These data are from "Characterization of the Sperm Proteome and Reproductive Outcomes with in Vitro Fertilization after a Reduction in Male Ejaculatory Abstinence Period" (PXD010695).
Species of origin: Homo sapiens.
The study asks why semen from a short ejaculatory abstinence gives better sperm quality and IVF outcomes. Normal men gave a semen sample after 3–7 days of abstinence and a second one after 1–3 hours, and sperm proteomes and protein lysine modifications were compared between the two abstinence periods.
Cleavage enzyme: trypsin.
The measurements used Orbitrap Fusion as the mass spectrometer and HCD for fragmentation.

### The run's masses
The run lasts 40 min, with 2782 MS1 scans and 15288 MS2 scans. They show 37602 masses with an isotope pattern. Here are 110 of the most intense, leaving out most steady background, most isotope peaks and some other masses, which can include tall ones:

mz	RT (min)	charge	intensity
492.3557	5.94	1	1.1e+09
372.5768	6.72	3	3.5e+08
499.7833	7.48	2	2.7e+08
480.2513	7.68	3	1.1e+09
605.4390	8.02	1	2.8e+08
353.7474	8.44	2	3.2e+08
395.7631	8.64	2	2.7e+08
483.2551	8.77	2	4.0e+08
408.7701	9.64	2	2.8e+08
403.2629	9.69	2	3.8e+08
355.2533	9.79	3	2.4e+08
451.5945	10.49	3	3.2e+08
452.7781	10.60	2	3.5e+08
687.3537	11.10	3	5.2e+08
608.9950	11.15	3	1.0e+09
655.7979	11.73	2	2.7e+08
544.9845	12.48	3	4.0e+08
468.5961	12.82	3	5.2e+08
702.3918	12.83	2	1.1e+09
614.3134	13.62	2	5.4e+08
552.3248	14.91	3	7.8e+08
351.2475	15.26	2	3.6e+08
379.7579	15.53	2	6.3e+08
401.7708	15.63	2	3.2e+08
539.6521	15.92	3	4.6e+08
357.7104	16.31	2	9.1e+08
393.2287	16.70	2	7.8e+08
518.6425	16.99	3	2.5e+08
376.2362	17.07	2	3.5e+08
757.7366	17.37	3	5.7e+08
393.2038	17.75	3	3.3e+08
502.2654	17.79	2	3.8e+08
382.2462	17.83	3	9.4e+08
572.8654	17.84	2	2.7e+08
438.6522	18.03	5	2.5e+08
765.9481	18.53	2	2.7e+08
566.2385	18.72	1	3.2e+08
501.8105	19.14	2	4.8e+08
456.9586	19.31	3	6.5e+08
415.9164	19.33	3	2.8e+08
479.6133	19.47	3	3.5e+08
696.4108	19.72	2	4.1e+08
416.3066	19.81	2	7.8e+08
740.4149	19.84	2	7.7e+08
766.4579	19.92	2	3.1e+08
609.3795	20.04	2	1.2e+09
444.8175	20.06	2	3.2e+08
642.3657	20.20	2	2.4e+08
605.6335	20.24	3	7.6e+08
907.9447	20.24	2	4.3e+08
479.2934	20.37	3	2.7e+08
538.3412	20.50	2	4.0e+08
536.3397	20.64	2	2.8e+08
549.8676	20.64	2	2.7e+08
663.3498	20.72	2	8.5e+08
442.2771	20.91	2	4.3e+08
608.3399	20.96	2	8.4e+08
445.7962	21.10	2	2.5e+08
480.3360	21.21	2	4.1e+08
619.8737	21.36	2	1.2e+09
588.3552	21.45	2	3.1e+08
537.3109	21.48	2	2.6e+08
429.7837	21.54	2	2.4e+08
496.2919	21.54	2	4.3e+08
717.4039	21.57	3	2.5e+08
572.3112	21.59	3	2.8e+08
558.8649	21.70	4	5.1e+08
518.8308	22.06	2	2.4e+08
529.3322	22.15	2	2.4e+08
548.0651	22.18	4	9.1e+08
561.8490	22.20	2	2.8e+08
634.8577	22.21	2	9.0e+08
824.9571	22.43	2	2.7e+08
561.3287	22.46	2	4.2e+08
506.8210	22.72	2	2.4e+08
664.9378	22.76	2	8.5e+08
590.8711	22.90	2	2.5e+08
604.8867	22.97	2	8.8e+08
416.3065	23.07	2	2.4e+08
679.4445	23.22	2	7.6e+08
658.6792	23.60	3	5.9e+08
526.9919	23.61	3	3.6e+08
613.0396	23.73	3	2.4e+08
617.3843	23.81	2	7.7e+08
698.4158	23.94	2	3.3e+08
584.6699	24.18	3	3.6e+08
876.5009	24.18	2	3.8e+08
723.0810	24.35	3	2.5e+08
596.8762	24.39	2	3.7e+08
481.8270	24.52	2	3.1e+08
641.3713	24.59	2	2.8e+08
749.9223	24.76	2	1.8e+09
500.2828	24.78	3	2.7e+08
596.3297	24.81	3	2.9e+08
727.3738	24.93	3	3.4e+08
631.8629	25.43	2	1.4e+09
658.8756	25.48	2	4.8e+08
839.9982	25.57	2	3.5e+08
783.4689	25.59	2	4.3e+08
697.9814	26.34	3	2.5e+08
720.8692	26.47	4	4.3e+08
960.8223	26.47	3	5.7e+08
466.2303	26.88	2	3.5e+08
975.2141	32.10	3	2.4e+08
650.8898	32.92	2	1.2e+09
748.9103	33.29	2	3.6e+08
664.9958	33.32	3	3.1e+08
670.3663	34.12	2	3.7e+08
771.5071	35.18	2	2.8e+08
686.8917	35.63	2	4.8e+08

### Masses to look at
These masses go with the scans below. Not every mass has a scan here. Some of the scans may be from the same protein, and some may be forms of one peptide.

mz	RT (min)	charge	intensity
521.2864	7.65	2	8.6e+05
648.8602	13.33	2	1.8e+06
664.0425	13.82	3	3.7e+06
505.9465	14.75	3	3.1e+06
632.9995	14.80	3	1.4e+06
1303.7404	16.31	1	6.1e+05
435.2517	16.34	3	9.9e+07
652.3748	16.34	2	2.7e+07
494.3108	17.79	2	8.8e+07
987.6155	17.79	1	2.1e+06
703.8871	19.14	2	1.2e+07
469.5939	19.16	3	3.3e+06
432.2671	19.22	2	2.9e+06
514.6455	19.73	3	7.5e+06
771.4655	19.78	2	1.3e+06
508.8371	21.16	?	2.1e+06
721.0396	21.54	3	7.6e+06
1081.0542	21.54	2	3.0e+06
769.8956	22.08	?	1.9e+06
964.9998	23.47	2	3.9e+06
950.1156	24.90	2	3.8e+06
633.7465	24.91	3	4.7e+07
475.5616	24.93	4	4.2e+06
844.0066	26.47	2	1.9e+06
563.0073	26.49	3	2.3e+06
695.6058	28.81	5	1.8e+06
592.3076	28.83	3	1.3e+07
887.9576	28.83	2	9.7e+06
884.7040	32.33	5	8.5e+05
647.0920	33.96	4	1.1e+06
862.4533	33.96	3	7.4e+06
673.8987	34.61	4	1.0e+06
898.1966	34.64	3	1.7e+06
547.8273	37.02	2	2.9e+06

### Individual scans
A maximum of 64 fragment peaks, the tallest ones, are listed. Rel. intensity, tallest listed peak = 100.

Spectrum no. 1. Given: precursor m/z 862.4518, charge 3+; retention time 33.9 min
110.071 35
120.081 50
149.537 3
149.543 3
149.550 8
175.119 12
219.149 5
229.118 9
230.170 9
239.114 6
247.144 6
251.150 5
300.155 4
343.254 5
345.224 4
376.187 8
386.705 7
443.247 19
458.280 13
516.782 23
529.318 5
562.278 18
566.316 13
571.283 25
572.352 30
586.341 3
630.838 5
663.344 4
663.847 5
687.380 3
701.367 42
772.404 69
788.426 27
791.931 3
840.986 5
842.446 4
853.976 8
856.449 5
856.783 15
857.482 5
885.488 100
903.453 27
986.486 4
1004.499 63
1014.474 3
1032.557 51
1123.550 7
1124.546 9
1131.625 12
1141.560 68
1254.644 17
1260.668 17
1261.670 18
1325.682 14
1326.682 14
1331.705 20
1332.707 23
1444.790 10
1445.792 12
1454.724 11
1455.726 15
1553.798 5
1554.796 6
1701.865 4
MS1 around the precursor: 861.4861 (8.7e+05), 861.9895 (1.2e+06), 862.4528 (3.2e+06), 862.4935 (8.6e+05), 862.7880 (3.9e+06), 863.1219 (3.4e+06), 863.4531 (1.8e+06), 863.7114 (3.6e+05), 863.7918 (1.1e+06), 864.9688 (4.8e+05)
Peak assignments: {"175.119": "y1 +R", "345.224": "y3 +GI", "572.352": "y5 +NL", "687.380": "y6 +D", "788.426": "y7 +T", "903.453": "y8 +D", "1004.499": "y9 +T", "1141.560": "y10 +H", "571.283": "y10(2+)", "1254.644": "y11 +I", "1325.682": "y12 +A", "663.344": "y12(2+)", "1454.724": "y13 +E", "1553.798": "y14 +V", "343.254": "b1 +(tmt)-L", "458.280": "b2 +D", "529.318": "b3 +A", "586.341": "b4 +G", "701.367": "b5 +D", "772.404": "b6 +A", "885.488": "b7 +L", "1032.557": "b8 +F", "1131.625": "b9 +V", "1260.668": "b10 +E", "1331.705": "b11 +A", "1444.790": "b12 +I", "986.486": "y9-H2O", "1123.550": "y10-H2O", "562.278": "y10-H2O(2+)", "856.449": "prec-H2O(3+)", "856.783": "prec-NH3(3+)", "219.149": "int(FV-CO)", "229.118": "int(VE)", "239.114": "int(HT)", "247.144": "int(FV)", "251.150": "int(IH)", "300.155": "int(DAL)", "376.187": "int(FVE)", "110.071": "immonium H", "120.081": "immonium F", "230.170": "whole tag", "663.847": "y12(2+) M+1", "1124.546": "y10-H2O M+1", "1261.670": "b10 M+1", "1326.682": "y12 M+1", "1332.707": "b11 M+1", "1445.792": "b12 M+1", "1455.726": "y13 M+1", "1554.796": "y14 M+1"}
Best candidate: (tmt)-LDAGDALFVEAIHTDTDNLGIR
Conf.: 0.99
Other contenders: none
Protein: Phospholipase A1 member A (PLA1A, Q53H76)

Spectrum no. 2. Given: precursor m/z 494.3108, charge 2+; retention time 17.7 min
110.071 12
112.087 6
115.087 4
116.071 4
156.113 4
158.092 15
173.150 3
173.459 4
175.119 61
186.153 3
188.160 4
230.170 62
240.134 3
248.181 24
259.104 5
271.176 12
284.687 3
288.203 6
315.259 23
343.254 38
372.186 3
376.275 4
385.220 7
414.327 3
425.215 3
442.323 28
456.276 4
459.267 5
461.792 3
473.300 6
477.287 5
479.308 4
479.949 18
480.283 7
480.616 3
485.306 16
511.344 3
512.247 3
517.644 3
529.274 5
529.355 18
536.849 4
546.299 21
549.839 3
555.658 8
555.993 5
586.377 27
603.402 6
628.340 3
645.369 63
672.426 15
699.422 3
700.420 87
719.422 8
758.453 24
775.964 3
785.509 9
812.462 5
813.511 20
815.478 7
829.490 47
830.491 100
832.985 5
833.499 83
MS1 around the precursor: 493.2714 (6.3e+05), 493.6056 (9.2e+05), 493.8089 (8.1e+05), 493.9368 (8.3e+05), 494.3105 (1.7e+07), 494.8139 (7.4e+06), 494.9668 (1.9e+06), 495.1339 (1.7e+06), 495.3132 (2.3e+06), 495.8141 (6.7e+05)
Peak assignments: {"175.119": "y1 +R", "288.203": "y2 +L", "459.267": "y4 +GN", "546.299": "y5 +S", "645.369": "y6 +V", "343.254": "b1 +(tmt)-I", "442.323": "b2 +V", "529.355": "b3 +S", "586.377": "b4 +G", "700.420": "b5 +N", "813.511": "b6 +L", "158.092": "y1-NH3", "271.176": "y2-NH3", "385.220": "y3-NH3", "529.274": "y5-NH3", "628.340": "y6-NH3", "511.344": "b3-H2O", "315.259": "a1", "414.327": "a2", "672.426": "a5", "785.509": "a6", "485.306": "prec-H2O(2+)", "259.104": "int(SGN)", "372.186": "int(SGNL)", "112.087": "immonium R-NH3", "230.170": "whole tag"}
Best candidate: (tmt)-IVSGNLR
Conf.: 0.95
Other contenders: none
Protein: UTP--glucose-1-phosphate uridylyltransferase (UGP2, Q16851) (or a close relative)

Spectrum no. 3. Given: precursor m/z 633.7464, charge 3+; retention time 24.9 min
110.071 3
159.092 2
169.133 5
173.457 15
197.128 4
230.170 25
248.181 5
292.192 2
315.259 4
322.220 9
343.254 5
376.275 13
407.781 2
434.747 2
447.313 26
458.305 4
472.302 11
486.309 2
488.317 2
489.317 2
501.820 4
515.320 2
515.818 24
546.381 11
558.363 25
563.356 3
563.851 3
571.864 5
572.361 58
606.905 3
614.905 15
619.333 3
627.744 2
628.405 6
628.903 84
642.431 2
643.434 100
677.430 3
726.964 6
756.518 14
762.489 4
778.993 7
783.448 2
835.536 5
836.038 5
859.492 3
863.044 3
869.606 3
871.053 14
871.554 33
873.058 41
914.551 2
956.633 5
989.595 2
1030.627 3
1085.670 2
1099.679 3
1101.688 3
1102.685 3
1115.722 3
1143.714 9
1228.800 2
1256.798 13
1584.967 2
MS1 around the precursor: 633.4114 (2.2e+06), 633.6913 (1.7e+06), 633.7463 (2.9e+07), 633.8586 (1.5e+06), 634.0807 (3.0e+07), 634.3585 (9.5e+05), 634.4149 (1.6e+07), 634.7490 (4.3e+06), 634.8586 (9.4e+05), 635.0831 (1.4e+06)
Peak assignments: {"376.275": "y1 +K(tmt)", "447.313": "y2 +A", "546.381": "y3 +V", "643.434": "y4 +P", "322.220": "y4(2+)", "756.518": "y5 +L", "869.606": "y6 +L", "956.633": "y7 +S", "1085.670": "y8 +E", "778.993": "y10(2+) +NK(tmt)", "343.254": "b1 +(tmt)-I", "407.781": "b3(2+) +NK(tmt)", "472.302": "b4(2+) +E", "1030.627": "b5 +S", "515.818": "b5(2+)", "1143.714": "b6 +L", "572.361": "b6(2+)", "1256.798": "b7 +L", "628.903": "b7(2+)", "677.430": "b8(2+) +P", "726.964": "b9(2+) +V", "762.489": "b10(2+) +A", "563.356": "b6-H2O(2+)", "563.851": "b6-NH3(2+)", "315.259": "a1", "1115.722": "a6", "1228.800": "a7", "627.744": "prec-H2O(3+)", "169.133": "int(PV-CO)", "197.128": "int(PV)", "230.170": "whole tag"}
Best candidate: (tmt)-INK(tmt)ESLLPVAK(tmt)
Conf.: 0.99
Other contenders: none
Protein: UTP--glucose-1-phosphate uridylyltransferase (UGP2, Q16851)

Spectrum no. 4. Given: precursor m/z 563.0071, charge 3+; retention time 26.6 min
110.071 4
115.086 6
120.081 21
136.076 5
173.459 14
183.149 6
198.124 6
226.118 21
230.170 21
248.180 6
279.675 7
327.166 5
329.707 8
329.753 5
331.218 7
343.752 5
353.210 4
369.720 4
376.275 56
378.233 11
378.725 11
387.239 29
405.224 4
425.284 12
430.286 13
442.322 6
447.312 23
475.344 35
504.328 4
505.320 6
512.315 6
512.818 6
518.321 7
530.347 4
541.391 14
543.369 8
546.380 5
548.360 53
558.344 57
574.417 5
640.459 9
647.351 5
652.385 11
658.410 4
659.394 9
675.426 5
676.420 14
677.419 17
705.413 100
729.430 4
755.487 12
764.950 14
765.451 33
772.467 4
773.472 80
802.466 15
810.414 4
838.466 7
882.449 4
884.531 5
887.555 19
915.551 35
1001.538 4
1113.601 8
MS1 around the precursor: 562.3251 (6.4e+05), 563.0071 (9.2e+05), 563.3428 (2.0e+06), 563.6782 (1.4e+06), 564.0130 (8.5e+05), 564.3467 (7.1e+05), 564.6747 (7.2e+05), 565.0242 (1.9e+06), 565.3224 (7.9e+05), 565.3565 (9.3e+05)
Peak assignments: {"376.275": "y1 +K(tmt)", "475.344": "y2 +V", "574.417": "y3 +V", "442.322": "b2 +(tmt)-LV", "541.391": "b3 +V", "640.459": "b4 +V", "755.487": "b5 +D", "884.531": "b6 +E", "1113.601": "b8 +ND", "230.170": "whole tag"}
Best candidate: (tmt)-LVVVDENDVVK(tmt)
Conf.: 0.90
Other contenders: none
Protein: 5'-AMP-activated protein kinase subunit gamma-1 (PRKAG1, P54619)

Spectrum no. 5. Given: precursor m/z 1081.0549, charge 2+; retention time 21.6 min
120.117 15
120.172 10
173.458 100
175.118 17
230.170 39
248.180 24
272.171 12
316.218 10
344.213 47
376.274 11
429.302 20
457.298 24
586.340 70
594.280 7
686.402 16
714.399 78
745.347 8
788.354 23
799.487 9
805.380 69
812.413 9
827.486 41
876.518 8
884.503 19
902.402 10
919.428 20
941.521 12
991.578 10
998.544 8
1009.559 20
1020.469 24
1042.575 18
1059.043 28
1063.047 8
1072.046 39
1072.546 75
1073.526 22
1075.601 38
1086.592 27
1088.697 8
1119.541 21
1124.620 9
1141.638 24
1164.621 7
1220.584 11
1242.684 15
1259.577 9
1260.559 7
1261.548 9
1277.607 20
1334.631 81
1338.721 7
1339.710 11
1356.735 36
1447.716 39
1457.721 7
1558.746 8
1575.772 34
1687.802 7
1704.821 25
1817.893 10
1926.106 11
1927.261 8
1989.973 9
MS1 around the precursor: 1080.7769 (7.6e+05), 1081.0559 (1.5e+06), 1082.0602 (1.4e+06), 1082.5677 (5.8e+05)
Peak assignments: {"175.118": "y1 +R", "594.280": "y6", "805.380": "y9 +PGG", "919.428": "y10 +N", "1020.469": "y11 +T", "1119.541": "y12 +V", "1220.584": "y13 +T", "1277.607": "y14 +G", "1334.631": "y15 +G", "1447.716": "y16 +L", "1575.772": "y17 +Q", "1704.821": "y18 +E", "1817.893": "y19 +L", "344.213": "b1 +(tmt)-N", "457.298": "b2 +L", "586.340": "b3 +E", "714.399": "b4 +Q", "827.486": "b5 +L", "884.503": "b6 +G", "941.521": "b7 +G", "1042.575": "b8 +T", "1141.638": "b9 +V", "1242.684": "b10 +T", "1356.735": "b11 +N", "788.354": "y9-NH3", "902.402": "y10-NH3", "1558.746": "y17-NH3", "1687.802": "y18-NH3", "1124.620": "b9-NH3", "1338.721": "b11-H2O", "1339.710": "b11-NH3", "316.218": "a1", "429.302": "a2", "686.402": "a4", "799.487": "a5", "1072.046": "prec-H2O(2+)", "1072.546": "prec-NH3(2+)", "230.170": "whole tag"}
Best candidate: (tmt)-NLEQLGGTVTNPGGSGTSSR
Conf.: 0.99
Other contenders: none
Protein: Syntaxin-binding protein 2 (STXBP2, Q15833)

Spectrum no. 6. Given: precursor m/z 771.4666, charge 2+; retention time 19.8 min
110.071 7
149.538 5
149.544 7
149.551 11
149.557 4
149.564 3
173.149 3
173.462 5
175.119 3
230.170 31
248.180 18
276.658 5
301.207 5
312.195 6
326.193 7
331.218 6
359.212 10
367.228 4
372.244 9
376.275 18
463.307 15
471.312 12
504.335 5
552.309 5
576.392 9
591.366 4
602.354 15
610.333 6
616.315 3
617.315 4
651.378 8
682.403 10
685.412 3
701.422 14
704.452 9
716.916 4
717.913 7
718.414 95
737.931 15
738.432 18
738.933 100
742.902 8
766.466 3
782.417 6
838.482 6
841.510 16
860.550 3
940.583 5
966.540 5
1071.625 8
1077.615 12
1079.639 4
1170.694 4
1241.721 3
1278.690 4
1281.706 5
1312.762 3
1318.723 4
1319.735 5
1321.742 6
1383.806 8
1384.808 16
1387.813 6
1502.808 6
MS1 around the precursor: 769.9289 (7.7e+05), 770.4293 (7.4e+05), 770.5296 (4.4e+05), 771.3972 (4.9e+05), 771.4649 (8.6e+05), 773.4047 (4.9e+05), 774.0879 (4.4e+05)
Peak assignments: {"376.275": "y1 +K(tmt)", "463.307": "y2 +S", "576.392": "y3 +L", "704.452": "y4 +Q", "841.510": "y5 +H", "940.583": "y6 +V", "1071.625": "y7 +M", "1170.694": "y8 +V", "1241.721": "y9 +A", "301.207": "b1 +(tmt)-A", "372.244": "b2 +A", "471.312": "b3 +V", "602.354": "b4 +M", "701.422": "b5 +V", "838.482": "b6 +H", "966.540": "b7 +Q", "110.071": "immonium H", "230.170": "whole tag"}
Best candidate: (tmt)-AAVMVHQLSK(tmt)
Conf.: 0.99
Other contenders: none
Protein: Catenin beta-1 (CTNNB1, P35222)

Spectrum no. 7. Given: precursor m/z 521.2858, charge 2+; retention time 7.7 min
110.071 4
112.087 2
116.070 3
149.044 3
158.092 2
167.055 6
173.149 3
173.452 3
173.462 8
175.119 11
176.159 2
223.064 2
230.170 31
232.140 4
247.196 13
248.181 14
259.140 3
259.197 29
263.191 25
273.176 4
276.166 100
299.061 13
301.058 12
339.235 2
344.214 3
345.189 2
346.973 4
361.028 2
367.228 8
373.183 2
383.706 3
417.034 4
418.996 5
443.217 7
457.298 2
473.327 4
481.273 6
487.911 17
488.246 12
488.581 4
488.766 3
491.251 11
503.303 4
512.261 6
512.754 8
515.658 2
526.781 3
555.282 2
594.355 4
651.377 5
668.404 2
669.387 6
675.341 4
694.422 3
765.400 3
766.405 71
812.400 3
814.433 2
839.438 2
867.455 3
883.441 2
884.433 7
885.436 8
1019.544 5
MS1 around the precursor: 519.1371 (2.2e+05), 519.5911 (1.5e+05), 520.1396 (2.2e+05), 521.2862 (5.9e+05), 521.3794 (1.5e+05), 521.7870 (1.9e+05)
Peak assignments: {"175.119": "y1 +R", "276.166": "y2 +T", "675.341": "y6", "367.228": "b1 +(tmt)-H", "481.273": "b2 +N", "594.355": "b3 +L", "651.377": "b4 +G", "766.405": "b5 +D", "383.706": "b5(2+)", "867.455": "b6 +T", "158.092": "y1-NH3", "259.140": "y2-NH3", "373.183": "y3-H2O", "339.235": "a1", "110.071": "immonium H", "112.087": "immonium R-NH3", "230.170": "whole tag"}
Best candidate: (tmt)-HNLGDTR
Conf.: 0.99
Other contenders: none
Protein: SPRY domain-containing SOCS box protein 2 (SPSB2, Q99619)

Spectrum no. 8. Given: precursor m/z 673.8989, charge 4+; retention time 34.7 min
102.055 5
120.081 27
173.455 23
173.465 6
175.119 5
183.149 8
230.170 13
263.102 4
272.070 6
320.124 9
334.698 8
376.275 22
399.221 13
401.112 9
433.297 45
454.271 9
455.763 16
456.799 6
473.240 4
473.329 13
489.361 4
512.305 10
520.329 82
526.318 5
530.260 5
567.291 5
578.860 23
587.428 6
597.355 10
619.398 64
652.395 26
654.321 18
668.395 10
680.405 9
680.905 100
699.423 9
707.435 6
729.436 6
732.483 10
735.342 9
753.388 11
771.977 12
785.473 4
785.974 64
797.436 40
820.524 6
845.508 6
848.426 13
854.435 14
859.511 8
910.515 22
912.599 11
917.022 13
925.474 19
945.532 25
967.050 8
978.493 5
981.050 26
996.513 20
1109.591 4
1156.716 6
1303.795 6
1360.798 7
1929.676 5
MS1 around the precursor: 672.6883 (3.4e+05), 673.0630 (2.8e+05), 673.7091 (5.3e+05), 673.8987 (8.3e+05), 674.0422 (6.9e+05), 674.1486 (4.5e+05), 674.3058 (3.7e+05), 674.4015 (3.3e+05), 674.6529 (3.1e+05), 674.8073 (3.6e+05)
Peak assignments: {"376.275": "y1 +K(tmt)", "433.297": "y2 +G", "520.329": "y3 +S", "619.398": "y4 +V", "732.483": "y5 +I", "587.428": "b1 +(tmt)-K(tmt)", "912.599": "b4 +PEV", "456.799": "b4(2+)", "1156.716": "b6 +PF", "578.860": "b6(2+)", "652.395": "b7(2+) +F", "1360.798": "b8 +G", "680.905": "b8(2+)", "729.436": "b9(2+) +P", "785.974": "b10(2+) +L", "859.511": "b11(2+) +F", "917.022": "b12(2+) +D", "945.532": "b13(2+) +G", "981.050": "b14(2+) +A", "263.102": "int(FD)", "320.124": "int(FDG)", "473.240": "int(EVPF)", "530.260": "int(PLFDG)", "102.055": "immonium E", "120.081": "immonium F", "230.170": "whole tag"}
Best candidate: (tmt)-K(tmt)PEVPFFGPLFDGAIVSGK(tmt)
Conf.: 0.99
Other contenders: none
Protein: Ral GTPase-activating protein subunit alpha-2 (RALGAPA2, Q2PPJ7)

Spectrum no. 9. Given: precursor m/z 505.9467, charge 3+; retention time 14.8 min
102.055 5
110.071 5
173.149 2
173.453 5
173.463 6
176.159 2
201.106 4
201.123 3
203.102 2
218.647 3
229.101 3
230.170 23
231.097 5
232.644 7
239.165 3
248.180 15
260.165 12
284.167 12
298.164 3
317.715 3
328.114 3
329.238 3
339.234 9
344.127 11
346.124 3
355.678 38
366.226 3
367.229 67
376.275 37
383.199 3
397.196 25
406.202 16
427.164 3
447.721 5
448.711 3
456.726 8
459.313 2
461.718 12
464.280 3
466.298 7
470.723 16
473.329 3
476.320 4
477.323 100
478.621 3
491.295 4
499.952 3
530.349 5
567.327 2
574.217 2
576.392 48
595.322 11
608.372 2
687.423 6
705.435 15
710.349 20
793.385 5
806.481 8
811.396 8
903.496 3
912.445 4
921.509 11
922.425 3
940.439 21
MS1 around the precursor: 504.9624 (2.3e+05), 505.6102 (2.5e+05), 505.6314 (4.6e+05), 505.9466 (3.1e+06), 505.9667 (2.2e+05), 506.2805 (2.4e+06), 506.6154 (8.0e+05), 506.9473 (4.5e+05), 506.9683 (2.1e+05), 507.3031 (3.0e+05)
Peak assignments: {"376.275": "y1 +K(tmt)", "477.323": "y2 +T", "239.165": "y2(2+)", "576.392": "y3 +V", "705.435": "y4 +E", "806.481": "y5 +T", "921.509": "y6 +D", "367.229": "b1 +(tmt)-H", "464.280": "b2 +P", "232.644": "b2(2+)", "595.322": "b3 +M", "298.164": "b3(2+)", "710.349": "b4 +D", "355.678": "b4(2+)", "811.396": "b5 +T", "406.202": "b5(2+)", "940.439": "b6 +E", "470.723": "b6(2+)", "459.313": "y2-H2O", "687.423": "y4-H2O", "903.496": "y6-H2O", "793.385": "b5-H2O", "397.196": "b5-H2O(2+)", "922.425": "b6-H2O", "461.718": "b6-H2O(2+)", "339.234": "a1", "567.327": "a3", "912.445": "a6", "201.106": "int(PM-CO)", "201.123": "int(VT)", "203.102": "int(TE-CO)", "229.101": "int(PM)", "231.097": "int(TE)", "328.114": "int(DTE-H2O)", "344.127": "int(PMD)", "346.124": "int(DTE)", "574.217": "int(PMDTE)", "102.055": "immonium E", "110.071": "immonium H", "230.170": "whole tag"}
Best candidate: (tmt)-HPMDTEVTK(tmt)
Conf.: 0.99
Other contenders: none
Protein: AP-2 complex subunit alpha-2 (AP2A2, O94973)

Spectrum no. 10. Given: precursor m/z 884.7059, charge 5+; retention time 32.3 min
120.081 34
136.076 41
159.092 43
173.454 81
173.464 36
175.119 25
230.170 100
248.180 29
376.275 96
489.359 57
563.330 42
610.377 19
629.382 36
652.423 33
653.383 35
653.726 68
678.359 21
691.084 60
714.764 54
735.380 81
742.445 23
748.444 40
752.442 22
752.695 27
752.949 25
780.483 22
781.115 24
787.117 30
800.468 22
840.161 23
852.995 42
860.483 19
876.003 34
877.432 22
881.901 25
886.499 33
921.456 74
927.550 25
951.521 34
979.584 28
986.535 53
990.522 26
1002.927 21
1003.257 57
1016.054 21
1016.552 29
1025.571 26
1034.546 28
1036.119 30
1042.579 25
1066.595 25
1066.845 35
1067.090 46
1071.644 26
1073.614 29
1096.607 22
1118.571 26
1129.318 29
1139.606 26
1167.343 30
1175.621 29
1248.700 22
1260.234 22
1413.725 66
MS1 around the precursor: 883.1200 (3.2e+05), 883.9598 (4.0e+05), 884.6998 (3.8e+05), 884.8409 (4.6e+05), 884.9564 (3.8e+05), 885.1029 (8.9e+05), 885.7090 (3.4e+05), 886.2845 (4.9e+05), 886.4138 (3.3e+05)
Peak assignments: {"175.119": "y1 +R", "563.330": "y4 +AFK(ac)", "678.359": "y5 +D", "735.380": "y6 +G", "921.456": "y7 +W", "1034.546": "y8 +L", "1413.725": "y13", "951.521": "y15(2+) +MK(tmt)", "1139.606": "y18(2+) +TFQ", "610.377": "b10(3+)", "979.584": "b11(2+) +E", "653.383": "b11(3+)", "1036.119": "b12(2+) +L", "691.084": "b12(3+)", "1071.644": "b13(2+) +A", "714.764": "b13(3+)", "748.444": "b14(3+) +T", "840.161": "b16(3+) +FQ", "1002.927": "b18(3+) +MK(tmt)", "1129.318": "b23(3+)", "120.081": "immonium F", "136.076": "immonium Y", "159.092": "immonium W", "230.170": "whole tag", "1003.257": "b18(3+) M+1"}
Best candidate: (tmt)-LEK(tmt)PPK(tmt)EGVYELATFQMK(tmt)PGGPALWGDAFK(ac)R
Conf.: 0.40
Other contenders: none
Protein: Protein NipSnap homolog 3A (NIPSNAP3A, Q9UFN0), if the peptide is right

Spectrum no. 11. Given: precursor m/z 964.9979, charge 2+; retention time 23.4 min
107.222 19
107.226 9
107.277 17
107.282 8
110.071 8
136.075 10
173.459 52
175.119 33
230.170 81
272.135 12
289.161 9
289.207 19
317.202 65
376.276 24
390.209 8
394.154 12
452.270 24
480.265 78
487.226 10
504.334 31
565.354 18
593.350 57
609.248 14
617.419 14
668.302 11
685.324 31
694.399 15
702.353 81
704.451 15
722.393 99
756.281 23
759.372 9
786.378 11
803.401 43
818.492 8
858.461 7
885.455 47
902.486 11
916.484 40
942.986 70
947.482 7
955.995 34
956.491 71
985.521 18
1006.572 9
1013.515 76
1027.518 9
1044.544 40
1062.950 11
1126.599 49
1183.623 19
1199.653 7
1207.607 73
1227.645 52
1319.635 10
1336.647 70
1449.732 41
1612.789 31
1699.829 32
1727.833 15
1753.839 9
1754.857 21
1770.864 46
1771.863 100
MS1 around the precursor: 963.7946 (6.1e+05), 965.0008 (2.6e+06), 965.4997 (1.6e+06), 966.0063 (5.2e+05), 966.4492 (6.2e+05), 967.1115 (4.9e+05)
Peak assignments: {"175.119": "y1 +R", "289.161": "y2 +N", "390.209": "y3 +T", "702.353": "y6 +PTN", "803.401": "y7 +T", "916.484": "y8 +L", "1044.544": "y9 +Q", "1207.607": "y10 +Y", "1336.647": "y11 +E", "1449.732": "y12 +I", "1612.789": "y13 +Y", "317.202": "b1 +(tmt)-S", "480.265": "b2 +Y", "593.350": "b3 +I", "722.393": "b4 +E", "885.455": "b5 +Y", "1013.515": "b6 +Q", "1126.599": "b7 +L", "1227.645": "b8 +T", "272.135": "y2-NH3", "487.226": "y4-NH3", "685.324": "y6-NH3", "786.378": "y7-NH3", "1027.518": "y9-NH3", "289.207": "a1", "452.270": "a2", "565.354": "a3", "694.399": "a4", "985.521": "a6", "1199.653": "a8", "955.995": "prec-H2O(2+)", "956.491": "prec-NH3(2+)", "136.075": "immonium Y", "230.170": "whole tag"}
Best candidate: (tmt)-SYIEYQLTPTNTNR
Conf.: 0.99
Other contenders: none
Protein: Sorting nexin-9 (SNX9, Q9Y5X1)

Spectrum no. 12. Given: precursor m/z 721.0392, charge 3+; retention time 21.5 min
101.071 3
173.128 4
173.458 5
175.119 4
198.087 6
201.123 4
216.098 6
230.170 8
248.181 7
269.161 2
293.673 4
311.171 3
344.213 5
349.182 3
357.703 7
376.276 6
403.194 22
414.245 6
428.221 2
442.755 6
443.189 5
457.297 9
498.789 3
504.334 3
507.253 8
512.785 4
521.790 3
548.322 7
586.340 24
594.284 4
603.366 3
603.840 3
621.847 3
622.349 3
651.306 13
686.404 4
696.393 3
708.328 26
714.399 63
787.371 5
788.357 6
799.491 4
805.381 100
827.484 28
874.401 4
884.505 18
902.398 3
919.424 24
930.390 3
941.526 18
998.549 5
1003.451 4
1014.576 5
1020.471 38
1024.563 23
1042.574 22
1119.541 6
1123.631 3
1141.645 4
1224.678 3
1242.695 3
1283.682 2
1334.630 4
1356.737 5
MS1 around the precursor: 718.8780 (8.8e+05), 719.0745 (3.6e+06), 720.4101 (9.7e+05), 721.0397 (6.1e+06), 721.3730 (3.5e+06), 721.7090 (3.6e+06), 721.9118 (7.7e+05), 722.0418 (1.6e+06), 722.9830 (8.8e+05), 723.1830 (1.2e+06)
The same neutral mass as scan 5, at another charge and at about the same time. Recurring here: scan 5's b11, y1, y6, y9, y10, y11, y12 and y15.
Peak assignments: {"175.119": "y1 +R", "349.182": "y3 +SS", "507.253": "y5 +GT", "594.284": "y6 +S", "651.306": "y7 +G", "708.328": "y8 +G", "805.381": "y9 +P", "403.194": "y9(2+)", "919.424": "y10 +N", "1020.471": "y11 +T", "1119.541": "y12 +V", "1334.630": "y15 +GGT", "344.213": "b1 +(tmt)-N", "457.297": "b2 +L", "586.340": "b3 +E", "714.399": "b4 +Q", "827.484": "b5 +L", "884.505": "b6 +G", "941.526": "b7 +G", "1042.574": "b8 +T", "1141.645": "b9 +V", "1242.695": "b10 +T", "1356.737": "b11 +N", "787.371": "y9-H2O", "788.357": "y9-NH3", "902.398": "y10-NH3", "1003.451": "y11-NH3", "696.393": "b4-H2O", "1024.563": "b8-H2O", "1123.631": "b9-H2O", "1224.678": "b10-H2O", "686.404": "a4", "799.491": "a5", "1014.576": "a8", "173.128": "int(TV-CO)", "198.087": "int(TN-H2O)", "201.123": "int(TV)", "216.098": "int(TN)", "101.071": "immonium Q", "230.170": "whole tag"}
Best candidate: (tmt)-NLEQLGGTVTNPGGSGTSSR
Conf.: 0.99
Other contenders: none
Protein: Syntaxin-binding protein 2 (STXBP2, Q15833)

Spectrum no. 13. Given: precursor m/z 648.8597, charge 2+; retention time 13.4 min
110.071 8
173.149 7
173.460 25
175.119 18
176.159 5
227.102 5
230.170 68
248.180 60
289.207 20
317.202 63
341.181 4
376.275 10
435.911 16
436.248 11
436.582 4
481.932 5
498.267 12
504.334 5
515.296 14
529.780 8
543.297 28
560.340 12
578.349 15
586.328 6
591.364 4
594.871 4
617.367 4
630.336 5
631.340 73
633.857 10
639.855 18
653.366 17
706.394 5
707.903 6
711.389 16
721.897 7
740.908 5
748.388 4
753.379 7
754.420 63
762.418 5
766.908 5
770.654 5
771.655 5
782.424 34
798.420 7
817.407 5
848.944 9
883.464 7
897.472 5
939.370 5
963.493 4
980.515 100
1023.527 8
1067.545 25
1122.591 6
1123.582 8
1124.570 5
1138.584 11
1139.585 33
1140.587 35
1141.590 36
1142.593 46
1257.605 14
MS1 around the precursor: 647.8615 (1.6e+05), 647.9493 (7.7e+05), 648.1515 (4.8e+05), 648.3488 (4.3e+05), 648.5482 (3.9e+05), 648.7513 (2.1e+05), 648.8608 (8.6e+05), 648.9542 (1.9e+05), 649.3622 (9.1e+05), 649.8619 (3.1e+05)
Peak assignments: {"175.119": "y1 +R", "515.296": "y5", "586.328": "y6 +A", "754.420": "y8 +PA", "883.464": "y9 +E", "980.515": "y10 +P", "317.202": "b1 +(tmt)-S", "543.297": "b3 +PE", "711.389": "b5 +PA", "782.424": "b6 +A", "1023.527": "b9 +PSG", "1122.591": "b10 +V", "498.267": "y5-NH3", "963.493": "y10-NH3", "289.207": "a1", "639.855": "prec-H2O(2+)", "341.181": "int(PSGV)", "230.170": "whole tag"}
Best candidate: (tmt)-SPEPAAPSGVR
Conf.: 0.99
Other contenders: none
Protein: Metaxin-1 (MTX1, Q13505)

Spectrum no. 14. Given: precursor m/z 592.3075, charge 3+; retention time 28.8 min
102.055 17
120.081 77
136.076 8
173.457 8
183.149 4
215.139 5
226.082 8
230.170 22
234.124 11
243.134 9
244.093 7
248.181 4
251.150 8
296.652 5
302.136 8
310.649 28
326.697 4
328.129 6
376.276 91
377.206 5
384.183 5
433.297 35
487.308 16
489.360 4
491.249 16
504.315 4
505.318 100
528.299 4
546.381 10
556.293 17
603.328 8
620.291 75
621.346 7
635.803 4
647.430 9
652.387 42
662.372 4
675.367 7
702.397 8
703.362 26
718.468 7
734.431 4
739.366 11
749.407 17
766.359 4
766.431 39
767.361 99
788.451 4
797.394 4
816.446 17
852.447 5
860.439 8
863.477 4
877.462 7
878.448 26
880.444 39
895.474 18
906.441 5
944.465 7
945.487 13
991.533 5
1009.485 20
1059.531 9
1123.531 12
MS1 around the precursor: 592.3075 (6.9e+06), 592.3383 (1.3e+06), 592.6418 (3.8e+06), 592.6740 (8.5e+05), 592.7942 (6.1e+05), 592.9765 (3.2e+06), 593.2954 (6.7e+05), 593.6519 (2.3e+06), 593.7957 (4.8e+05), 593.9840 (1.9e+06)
Peak assignments: {"376.276": "y1 +K(tmt)", "505.318": "y2 +E", "652.387": "y3 +F", "326.697": "y3(2+)", "766.431": "y4 +N", "895.474": "y5 +E", "377.206": "b1 +(tmt)-M(ox)", "491.249": "b2 +N", "620.291": "b3 +E", "767.361": "b4 +F", "880.444": "b5 +L", "1009.485": "b6 +E", "1123.531": "b7 +N", "487.308": "y2-H2O", "749.407": "y4-NH3", "877.462": "y5-H2O", "878.448": "y5-NH3", "991.533": "y6-NH3", "556.293": "b3-CH4SO", "703.362": "b4-CH4SO", "816.446": "b5-CH4SO", "945.487": "b6-CH4SO", "1059.531": "b7-CH4SO", "739.366": "a4", "852.447": "a5", "215.139": "int(LE-CO)", "226.082": "int(NE-H2O)", "243.134": "int(LE)", "244.093": "int(NE)", "102.055": "immonium E", "120.081": "immonium F", "230.170": "whole tag"}
Best candidate: (tmt)-M(ox)NEFLENFEK(tmt)
Conf.: 0.99
Other contenders: none
Protein: Protein NipSnap homolog 3A (NIPSNAP3A, Q9UFN0)

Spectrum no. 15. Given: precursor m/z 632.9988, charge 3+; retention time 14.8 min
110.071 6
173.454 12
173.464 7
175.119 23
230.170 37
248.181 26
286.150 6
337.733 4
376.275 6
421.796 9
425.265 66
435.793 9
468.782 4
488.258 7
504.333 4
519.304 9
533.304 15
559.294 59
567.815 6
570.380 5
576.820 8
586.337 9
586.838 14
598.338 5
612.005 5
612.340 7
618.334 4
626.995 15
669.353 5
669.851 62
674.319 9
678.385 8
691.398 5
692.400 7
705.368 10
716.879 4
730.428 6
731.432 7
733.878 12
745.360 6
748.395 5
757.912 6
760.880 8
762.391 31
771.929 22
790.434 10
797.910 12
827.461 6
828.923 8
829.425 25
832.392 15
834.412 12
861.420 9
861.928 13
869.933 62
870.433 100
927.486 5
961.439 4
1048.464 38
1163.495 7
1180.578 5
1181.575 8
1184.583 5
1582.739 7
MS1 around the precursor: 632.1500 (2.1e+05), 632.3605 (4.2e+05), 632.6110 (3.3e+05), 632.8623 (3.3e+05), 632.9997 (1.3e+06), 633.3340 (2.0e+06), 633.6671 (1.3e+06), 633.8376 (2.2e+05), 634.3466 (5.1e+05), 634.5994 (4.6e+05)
Peak assignments: {"175.119": "y1 +R", "488.258": "y5", "559.294": "y6 +A", "674.319": "y7 +D", "745.360": "y8 +A", "832.392": "y9 +S", "961.439": "y10 +E", "1048.464": "y11 +S", "1163.495": "y12 +D", "760.880": "y13(2+) +K(tmt)", "425.265": "b3(2+) +(tmt)-FK(tmt)D", "468.782": "b4(2+) +S", "533.304": "b5(2+) +E", "576.820": "b6(2+) +S", "612.340": "b7(2+) +A", "669.851": "b8(2+) +D", "705.368": "b9(2+) +A", "733.878": "b10(2+) +G", "762.391": "b11(2+) +G", "797.910": "b12(2+) +A", "286.150": "y2-NH3", "567.815": "b6-H2O(2+)", "626.995": "prec-H2O(3+)", "230.170": "whole tag"}
Best candidate: (tmt)-FK(tmt)DSESADAGGAQR
Conf.: 0.99
Other contenders: none
Protein: Sorting nexin-9 (SNX9, Q9Y5X1)

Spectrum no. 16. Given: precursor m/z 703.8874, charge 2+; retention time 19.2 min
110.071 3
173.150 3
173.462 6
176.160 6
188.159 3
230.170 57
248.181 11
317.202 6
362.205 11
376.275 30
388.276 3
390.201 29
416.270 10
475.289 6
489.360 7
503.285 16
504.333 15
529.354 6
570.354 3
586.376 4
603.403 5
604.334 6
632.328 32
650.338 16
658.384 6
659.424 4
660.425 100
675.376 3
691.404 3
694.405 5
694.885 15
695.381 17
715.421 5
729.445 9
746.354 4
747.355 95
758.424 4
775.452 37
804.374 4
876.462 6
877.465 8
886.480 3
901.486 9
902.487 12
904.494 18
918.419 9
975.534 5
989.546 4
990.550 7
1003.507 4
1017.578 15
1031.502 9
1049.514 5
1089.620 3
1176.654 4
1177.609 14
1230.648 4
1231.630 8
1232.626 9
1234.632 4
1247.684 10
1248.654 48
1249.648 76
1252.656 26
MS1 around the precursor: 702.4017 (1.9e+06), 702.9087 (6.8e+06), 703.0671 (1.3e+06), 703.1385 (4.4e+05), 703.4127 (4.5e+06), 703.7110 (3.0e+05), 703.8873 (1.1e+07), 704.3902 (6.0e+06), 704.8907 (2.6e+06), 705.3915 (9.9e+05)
Peak assignments: {"376.275": "y1 +K(tmt)", "489.360": "y2 +L", "603.403": "y3 +N", "660.425": "y4 +G", "775.452": "y5 +N(deam)", "904.494": "y6 +E", "1017.578": "y7 +L", "390.201": "b1 +(tmt)-C(cam)", "503.285": "b2 +L", "632.328": "b3 +E", "747.355": "b4 +N(deam)", "804.374": "b5 +G", "918.419": "b6 +N", "1031.502": "b7 +L", "586.376": "y3-NH3", "758.424": "y5-NH3", "886.480": "y6-H2O", "362.205": "a1", "475.289": "a2", "604.334": "a3", "1003.507": "a7", "694.885": "prec-H2O(2+)", "695.381": "prec-NH3(2+)", "230.170": "whole tag"}
Best candidate: (tmt)-C(cam)LEN(deam)GNLK(tmt)
Conf.: 0.99
Other contenders: none
Protein: Dehydrogenase/reductase SDR family member 7 (DHRS7, Q9Y394)

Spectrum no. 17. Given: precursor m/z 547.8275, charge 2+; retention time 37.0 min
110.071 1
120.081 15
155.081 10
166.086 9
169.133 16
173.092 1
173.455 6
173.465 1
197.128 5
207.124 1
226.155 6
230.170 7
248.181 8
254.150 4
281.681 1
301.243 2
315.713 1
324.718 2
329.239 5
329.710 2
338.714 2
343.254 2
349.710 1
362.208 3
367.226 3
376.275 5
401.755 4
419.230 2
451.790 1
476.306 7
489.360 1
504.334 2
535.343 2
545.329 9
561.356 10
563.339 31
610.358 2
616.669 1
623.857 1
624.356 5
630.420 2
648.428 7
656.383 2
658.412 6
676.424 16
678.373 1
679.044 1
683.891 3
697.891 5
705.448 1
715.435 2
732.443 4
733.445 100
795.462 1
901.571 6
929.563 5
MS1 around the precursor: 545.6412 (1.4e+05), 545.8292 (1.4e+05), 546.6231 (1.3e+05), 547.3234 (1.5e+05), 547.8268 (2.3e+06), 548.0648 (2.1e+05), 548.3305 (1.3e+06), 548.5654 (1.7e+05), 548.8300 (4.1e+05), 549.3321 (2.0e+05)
Peak assignments: {"166.086": "y1 +F", "362.208": "y3 +PV", "419.230": "y4 +G", "329.239": "b1 +(tmt)-V", "476.306": "b2 +F", "563.339": "b3 +S", "676.424": "b4 +I", "733.445": "b5 +G", "929.563": "b7 +PV", "545.329": "b3-H2O", "658.412": "b4-H2O", "715.435": "b5-H2O", "301.243": "a1", "535.343": "a3", "648.428": "a4", "705.448": "a5", "901.571": "a7", "155.081": "int(GP)", "169.133": "int(PV-CO)", "197.128": "int(PV)", "254.150": "int(GPV)", "120.081": "immonium F", "230.170": "whole tag"}
Best candidate: (tmt)-VFSIGPVF
Conf.: 0.99
Other contenders: none
Protein: Aspartate--tRNA ligase, cytoplasmic (DARS1, P14868)

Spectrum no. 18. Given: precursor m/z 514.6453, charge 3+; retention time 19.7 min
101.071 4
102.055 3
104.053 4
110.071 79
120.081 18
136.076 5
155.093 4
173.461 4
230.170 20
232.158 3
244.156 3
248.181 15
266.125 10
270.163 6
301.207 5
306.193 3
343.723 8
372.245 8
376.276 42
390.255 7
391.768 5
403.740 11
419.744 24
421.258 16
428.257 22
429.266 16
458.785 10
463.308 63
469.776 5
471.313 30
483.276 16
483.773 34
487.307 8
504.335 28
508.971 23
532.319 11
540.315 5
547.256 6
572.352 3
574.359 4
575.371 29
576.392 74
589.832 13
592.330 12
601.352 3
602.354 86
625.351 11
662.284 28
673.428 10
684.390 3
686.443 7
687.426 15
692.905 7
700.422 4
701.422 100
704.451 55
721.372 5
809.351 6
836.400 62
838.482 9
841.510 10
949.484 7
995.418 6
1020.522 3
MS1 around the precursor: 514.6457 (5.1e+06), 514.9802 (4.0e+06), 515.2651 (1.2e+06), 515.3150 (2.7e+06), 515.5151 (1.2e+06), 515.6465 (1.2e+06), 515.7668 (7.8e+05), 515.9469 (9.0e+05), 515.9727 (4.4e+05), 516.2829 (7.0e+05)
Same neutral mass as scan 6, at another charge and at about the same time. Recurring here: scan 6's b4, b5, b6, y1, y2, y3, y4 and y5.
Peak assignments: {"376.276": "y1 +K(tmt)", "463.308": "y2 +S", "232.158": "y2(2+)", "576.392": "y3 +L", "704.451": "y4 +Q", "841.510": "y5 +H", "421.258": "y5(2+)", "301.207": "b1 +(tmt)-A", "372.245": "b2 +A", "471.313": "b3 +V", "602.354": "b4 +M", "701.422": "b5 +V", "838.482": "b6 +H", "419.744": "b6(2+)", "483.773": "b7(2+) +Q", "540.315": "b8(2+) +L", "686.443": "y4-H2O", "687.426": "y4-NH3", "343.723": "y4-H2O(2+)", "574.359": "a4", "673.428": "a5", "508.971": "prec-NH3(3+)", "266.125": "int(HQ)", "101.071": "immonium Q", "104.053": "immonium M", "110.071": "immonium H", "230.170": "whole tag"}
Best candidate: (tmt)-AAVMVHQLSK(tmt)
Conf.: 0.99
Other contenders: none
Protein: Catenin beta-1 (CTNNB1, P35222)

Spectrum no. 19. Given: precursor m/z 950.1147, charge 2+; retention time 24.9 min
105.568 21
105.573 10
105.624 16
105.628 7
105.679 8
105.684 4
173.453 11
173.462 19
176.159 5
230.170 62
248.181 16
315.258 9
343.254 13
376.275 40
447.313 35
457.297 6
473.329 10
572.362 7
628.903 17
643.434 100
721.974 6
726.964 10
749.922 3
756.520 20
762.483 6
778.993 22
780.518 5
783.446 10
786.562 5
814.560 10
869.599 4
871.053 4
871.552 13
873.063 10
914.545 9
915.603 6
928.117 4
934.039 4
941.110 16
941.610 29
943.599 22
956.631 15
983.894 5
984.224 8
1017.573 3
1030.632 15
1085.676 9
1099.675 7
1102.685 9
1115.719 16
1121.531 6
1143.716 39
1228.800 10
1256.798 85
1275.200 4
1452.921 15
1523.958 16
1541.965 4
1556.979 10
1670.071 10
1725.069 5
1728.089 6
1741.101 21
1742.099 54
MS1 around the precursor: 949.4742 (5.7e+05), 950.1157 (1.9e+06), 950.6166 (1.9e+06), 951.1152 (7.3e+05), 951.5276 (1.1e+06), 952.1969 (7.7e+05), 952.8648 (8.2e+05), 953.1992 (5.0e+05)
The same neutral mass as scan 3, in a different charge state and at about the same time. Recurring here: that scan's y1, y2, y4, y5, y6, y7, y8 and y10(2+).
Peak assignments: {"376.275": "y1 +K(tmt)", "447.313": "y2 +A", "643.434": "y4 +PV", "756.520": "y5 +L", "869.599": "y6 +L", "956.631": "y7 +S", "1085.676": "y8 +E", "721.974": "y9(2+) +K(tmt)", "1556.979": "y10 +N", "778.993": "y10(2+)", "343.254": "b1 +(tmt)-I", "457.297": "b2 +N", "814.560": "b3 +K(tmt)", "943.599": "b4 +E", "1030.632": "b5 +S", "1143.716": "b6 +L", "572.362": "b6(2+)", "1256.798": "b7 +L", "628.903": "b7(2+)", "1452.921": "b9 +PV", "726.964": "b9(2+)", "1523.958": "b10 +A", "762.483": "b10(2+)", "315.258": "a1", "786.562": "a3", "915.603": "a4", "1115.719": "a6", "1228.800": "a7", "941.110": "prec-H2O(2+)", "941.610": "prec-NH3(2+)", "230.170": "whole tag"}
Best candidate: (tmt)-INK(tmt)ESLLPVAK(tmt)
Conf.: 0.99
Other contenders: none
Protein: UTP--glucose-1-phosphate uridylyltransferase (UGP2, Q16851)

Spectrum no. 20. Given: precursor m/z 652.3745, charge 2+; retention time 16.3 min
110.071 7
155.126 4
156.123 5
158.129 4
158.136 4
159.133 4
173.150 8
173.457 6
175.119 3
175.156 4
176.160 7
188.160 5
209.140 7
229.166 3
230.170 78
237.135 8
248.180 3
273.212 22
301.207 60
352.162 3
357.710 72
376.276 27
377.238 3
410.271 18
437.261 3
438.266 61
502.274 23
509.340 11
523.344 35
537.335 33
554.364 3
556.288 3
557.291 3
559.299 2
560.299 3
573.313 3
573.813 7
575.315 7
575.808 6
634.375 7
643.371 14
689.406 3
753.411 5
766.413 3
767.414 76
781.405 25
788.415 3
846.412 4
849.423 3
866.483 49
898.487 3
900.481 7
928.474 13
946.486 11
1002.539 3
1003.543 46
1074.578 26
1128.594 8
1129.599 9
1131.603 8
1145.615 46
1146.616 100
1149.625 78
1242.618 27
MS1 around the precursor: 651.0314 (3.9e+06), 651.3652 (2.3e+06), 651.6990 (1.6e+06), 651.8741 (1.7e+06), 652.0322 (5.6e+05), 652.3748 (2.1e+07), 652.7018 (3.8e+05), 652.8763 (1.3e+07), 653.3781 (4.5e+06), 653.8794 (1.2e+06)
Peak assignments: {"376.276": "y1 +K(tmt)", "523.344": "y2 +F", "767.414": "y4 +DE", "866.483": "y5 +V", "1003.543": "y6 +H", "502.274": "y6(2+)", "301.207": "b1 +(tmt)-A", "438.266": "b2 +H", "537.335": "b3 +V", "781.405": "b5 +DE", "928.474": "b6 +F", "634.375": "y3-H2O", "273.212": "a1", "410.271": "a2", "509.340": "a3", "753.411": "a5", "900.481": "a6", "643.371": "prec-H2O(2+)", "209.140": "int(HV-CO)", "237.135": "int(HV)", "352.162": "int(HVD)", "110.071": "immonium H", "230.170": "whole tag"}
Best candidate: (tmt)-AHVDEFK(tmt)
Conf.: 0.95
Other contenders: none
Protein: UTP--glucose-1-phosphate uridylyltransferase (UGP2, Q16851)

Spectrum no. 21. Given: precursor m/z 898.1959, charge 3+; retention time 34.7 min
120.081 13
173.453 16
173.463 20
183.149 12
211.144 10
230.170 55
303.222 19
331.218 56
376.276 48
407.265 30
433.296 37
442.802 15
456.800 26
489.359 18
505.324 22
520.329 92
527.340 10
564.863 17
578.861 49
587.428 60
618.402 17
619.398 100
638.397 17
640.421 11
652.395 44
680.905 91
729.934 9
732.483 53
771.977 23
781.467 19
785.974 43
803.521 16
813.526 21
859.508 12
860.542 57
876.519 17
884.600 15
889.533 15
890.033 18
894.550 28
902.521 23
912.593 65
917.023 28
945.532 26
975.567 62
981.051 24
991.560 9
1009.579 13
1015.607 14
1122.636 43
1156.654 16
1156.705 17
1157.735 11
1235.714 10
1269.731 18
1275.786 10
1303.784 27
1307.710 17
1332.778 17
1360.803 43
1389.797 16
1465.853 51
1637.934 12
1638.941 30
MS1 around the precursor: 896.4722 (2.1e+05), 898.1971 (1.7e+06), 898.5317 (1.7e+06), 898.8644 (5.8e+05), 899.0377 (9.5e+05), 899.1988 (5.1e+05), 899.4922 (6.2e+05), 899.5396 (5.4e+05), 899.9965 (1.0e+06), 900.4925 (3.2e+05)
Same neutral mass as scan 8, in a different charge state and at about the same time. The peaks in common include that scan's b12(2+), b13(2+), b14(2+), y1, y2, y3, y4 and y5.
Peak assignments: {"376.276": "y1 +K(tmt)", "433.296": "y2 +G", "520.329": "y3 +S", "619.398": "y4 +V", "732.483": "y5 +I", "803.521": "y6 +A", "860.542": "y7 +G", "975.567": "y8 +D", "1122.636": "y9 +F", "1235.714": "y10 +L", "1332.778": "y11 +P", "1389.797": "y12 +G", "587.428": "b1 +(tmt)-K(tmt)", "813.526": "b3 +PE", "407.265": "b3(2+)", "912.593": "b4 +V", "456.800": "b4(2+)", "505.324": "b5(2+) +P", "1156.705": "b6 +F", "578.861": "b6(2+)", "1303.784": "b7 +F", "652.395": "b7(2+)", "1360.803": "b8 +G", "680.905": "b8(2+)", "785.974": "b10(2+) +PL", "859.508": "b11(2+) +F", "917.023": "b12(2+) +D", "945.532": "b13(2+) +G", "981.051": "b14(2+) +A", "884.600": "a4", "1275.786": "a7", "183.149": "int(PL-CO)", "211.144": "int(PL)", "120.081": "immonium F", "230.170": "whole tag"}
Best candidate: (tmt)-K(tmt)PEVPFFGPLFDGAIVSGK(tmt)
Conf.: 0.99
Other contenders: none
Protein: Ral GTPase-activating protein subunit alpha-2 (RALGAPA2, Q2PPJ7)

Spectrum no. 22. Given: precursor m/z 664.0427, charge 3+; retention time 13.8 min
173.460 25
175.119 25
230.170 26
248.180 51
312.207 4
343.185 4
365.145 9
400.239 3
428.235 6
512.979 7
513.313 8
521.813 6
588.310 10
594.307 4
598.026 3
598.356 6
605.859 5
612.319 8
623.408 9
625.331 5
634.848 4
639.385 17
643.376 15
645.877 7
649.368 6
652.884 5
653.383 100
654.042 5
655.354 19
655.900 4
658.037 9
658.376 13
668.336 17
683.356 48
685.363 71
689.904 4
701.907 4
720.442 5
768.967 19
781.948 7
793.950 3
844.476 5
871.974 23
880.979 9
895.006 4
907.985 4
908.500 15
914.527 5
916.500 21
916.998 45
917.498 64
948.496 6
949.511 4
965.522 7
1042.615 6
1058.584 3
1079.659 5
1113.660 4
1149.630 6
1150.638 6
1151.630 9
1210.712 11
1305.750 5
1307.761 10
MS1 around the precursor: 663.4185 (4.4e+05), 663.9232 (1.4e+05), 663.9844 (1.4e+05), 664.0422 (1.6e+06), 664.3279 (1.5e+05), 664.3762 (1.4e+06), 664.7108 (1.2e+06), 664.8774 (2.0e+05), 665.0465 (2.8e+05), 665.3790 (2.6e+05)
Peak assignments: no assignments
Best candidate: unassigned

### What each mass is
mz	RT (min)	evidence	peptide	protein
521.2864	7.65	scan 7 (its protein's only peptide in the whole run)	(tmt)-HNLGDTR	SPSB2 (rests on one peptide)
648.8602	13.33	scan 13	(tmt)-SPEPAAPSGVR	MTX1
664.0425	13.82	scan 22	not assigned	-
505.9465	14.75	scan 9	(tmt)-HPMDTEVTK(tmt)	AP2A2
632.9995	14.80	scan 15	(tmt)-FK(tmt)DSESADAGGAQR	SNX9
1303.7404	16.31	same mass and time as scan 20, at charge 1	(tmt)-AHVDEFK(tmt)	UGP2
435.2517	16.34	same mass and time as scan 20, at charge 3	(tmt)-AHVDEFK(tmt)	UGP2
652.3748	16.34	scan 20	(tmt)-AHVDEFK(tmt)	UGP2
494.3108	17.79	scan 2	(tmt)-IVSGNLR	UGP2 (or a close relative)
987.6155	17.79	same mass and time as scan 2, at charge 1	(tmt)-IVSGNLR	UGP2 (or a close relative)
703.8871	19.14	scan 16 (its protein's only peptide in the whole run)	(tmt)-C(cam)LEN(deam)GNLK(tmt)	DHRS7 (rests on one peptide)
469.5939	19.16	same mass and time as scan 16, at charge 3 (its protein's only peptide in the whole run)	(tmt)-C(cam)LEN(deam)GNLK(tmt)	DHRS7 (rests on one peptide)
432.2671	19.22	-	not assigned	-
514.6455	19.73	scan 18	(tmt)-AAVMVHQLSK(tmt)	CTNNB1
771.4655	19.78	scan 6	(tmt)-AAVMVHQLSK(tmt)	CTNNB1
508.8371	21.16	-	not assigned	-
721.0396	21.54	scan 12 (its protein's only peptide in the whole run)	(tmt)-NLEQLGGTVTNPGGSGTSSR	STXBP2 (rests on one peptide)
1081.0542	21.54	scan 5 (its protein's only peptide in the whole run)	(tmt)-NLEQLGGTVTNPGGSGTSSR	STXBP2 (rests on one peptide)
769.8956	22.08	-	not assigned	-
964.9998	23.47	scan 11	(tmt)-SYIEYQLTPTNTNR	SNX9
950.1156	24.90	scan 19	(tmt)-INK(tmt)ESLLPVAK(tmt)	UGP2
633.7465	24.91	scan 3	(tmt)-INK(tmt)ESLLPVAK(tmt)	UGP2
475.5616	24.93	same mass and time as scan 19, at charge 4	(tmt)-INK(tmt)ESLLPVAK(tmt)	UGP2
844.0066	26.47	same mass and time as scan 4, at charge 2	(tmt)-LVVVDENDVVK(tmt)	PRKAG1
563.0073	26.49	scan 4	(tmt)-LVVVDENDVVK(tmt)	PRKAG1
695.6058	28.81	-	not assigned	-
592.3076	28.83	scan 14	(tmt)-M(ox)NEFLENFEK(tmt)	NIPSNAP3A
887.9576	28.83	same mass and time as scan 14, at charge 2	(tmt)-M(ox)NEFLENFEK(tmt)	NIPSNAP3A
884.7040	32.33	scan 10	(tmt)-LEK(tmt)PPK(tmt)EGVYELATFQMK(tmt)PGGPALWGDAFK(ac)R (only a guess)	NIPSNAP3A, if the peptide is right
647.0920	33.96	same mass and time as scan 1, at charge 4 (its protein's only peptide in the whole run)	(tmt)-LDAGDALFVEAIHTDTDNLGIR	PLA1A (rests on one peptide)
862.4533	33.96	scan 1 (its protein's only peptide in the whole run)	(tmt)-LDAGDALFVEAIHTDTDNLGIR	PLA1A (rests on one peptide)
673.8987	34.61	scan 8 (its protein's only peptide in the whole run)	(tmt)-K(tmt)PEVPFFGPLFDGAIVSGK(tmt)	RALGAPA2 (rests on one peptide)
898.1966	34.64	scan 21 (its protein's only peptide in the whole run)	(tmt)-K(tmt)PEVPFFGPLFDGAIVSGK(tmt)	RALGAPA2 (rests on one peptide)
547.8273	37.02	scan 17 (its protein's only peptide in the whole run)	(tmt)-VFSIGPVF	DARS1 (rests on one peptide)

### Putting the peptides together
- Scans 2, 3, 19 and 20: 3 peptides of UTP--glucose-1-phosphate uridylyltransferase (UGP2, Q16851). These scans cover residues 196-206, 313-319 and 498-504 of its 508 residues. 1 of the peptides could also come from a close relative.
- Scans 11 and 15: 2 peptides of Sorting nexin-9 (SNX9, Q9Y5X1). These scans cover residues 178-191 and 268-281 of its 595 residues.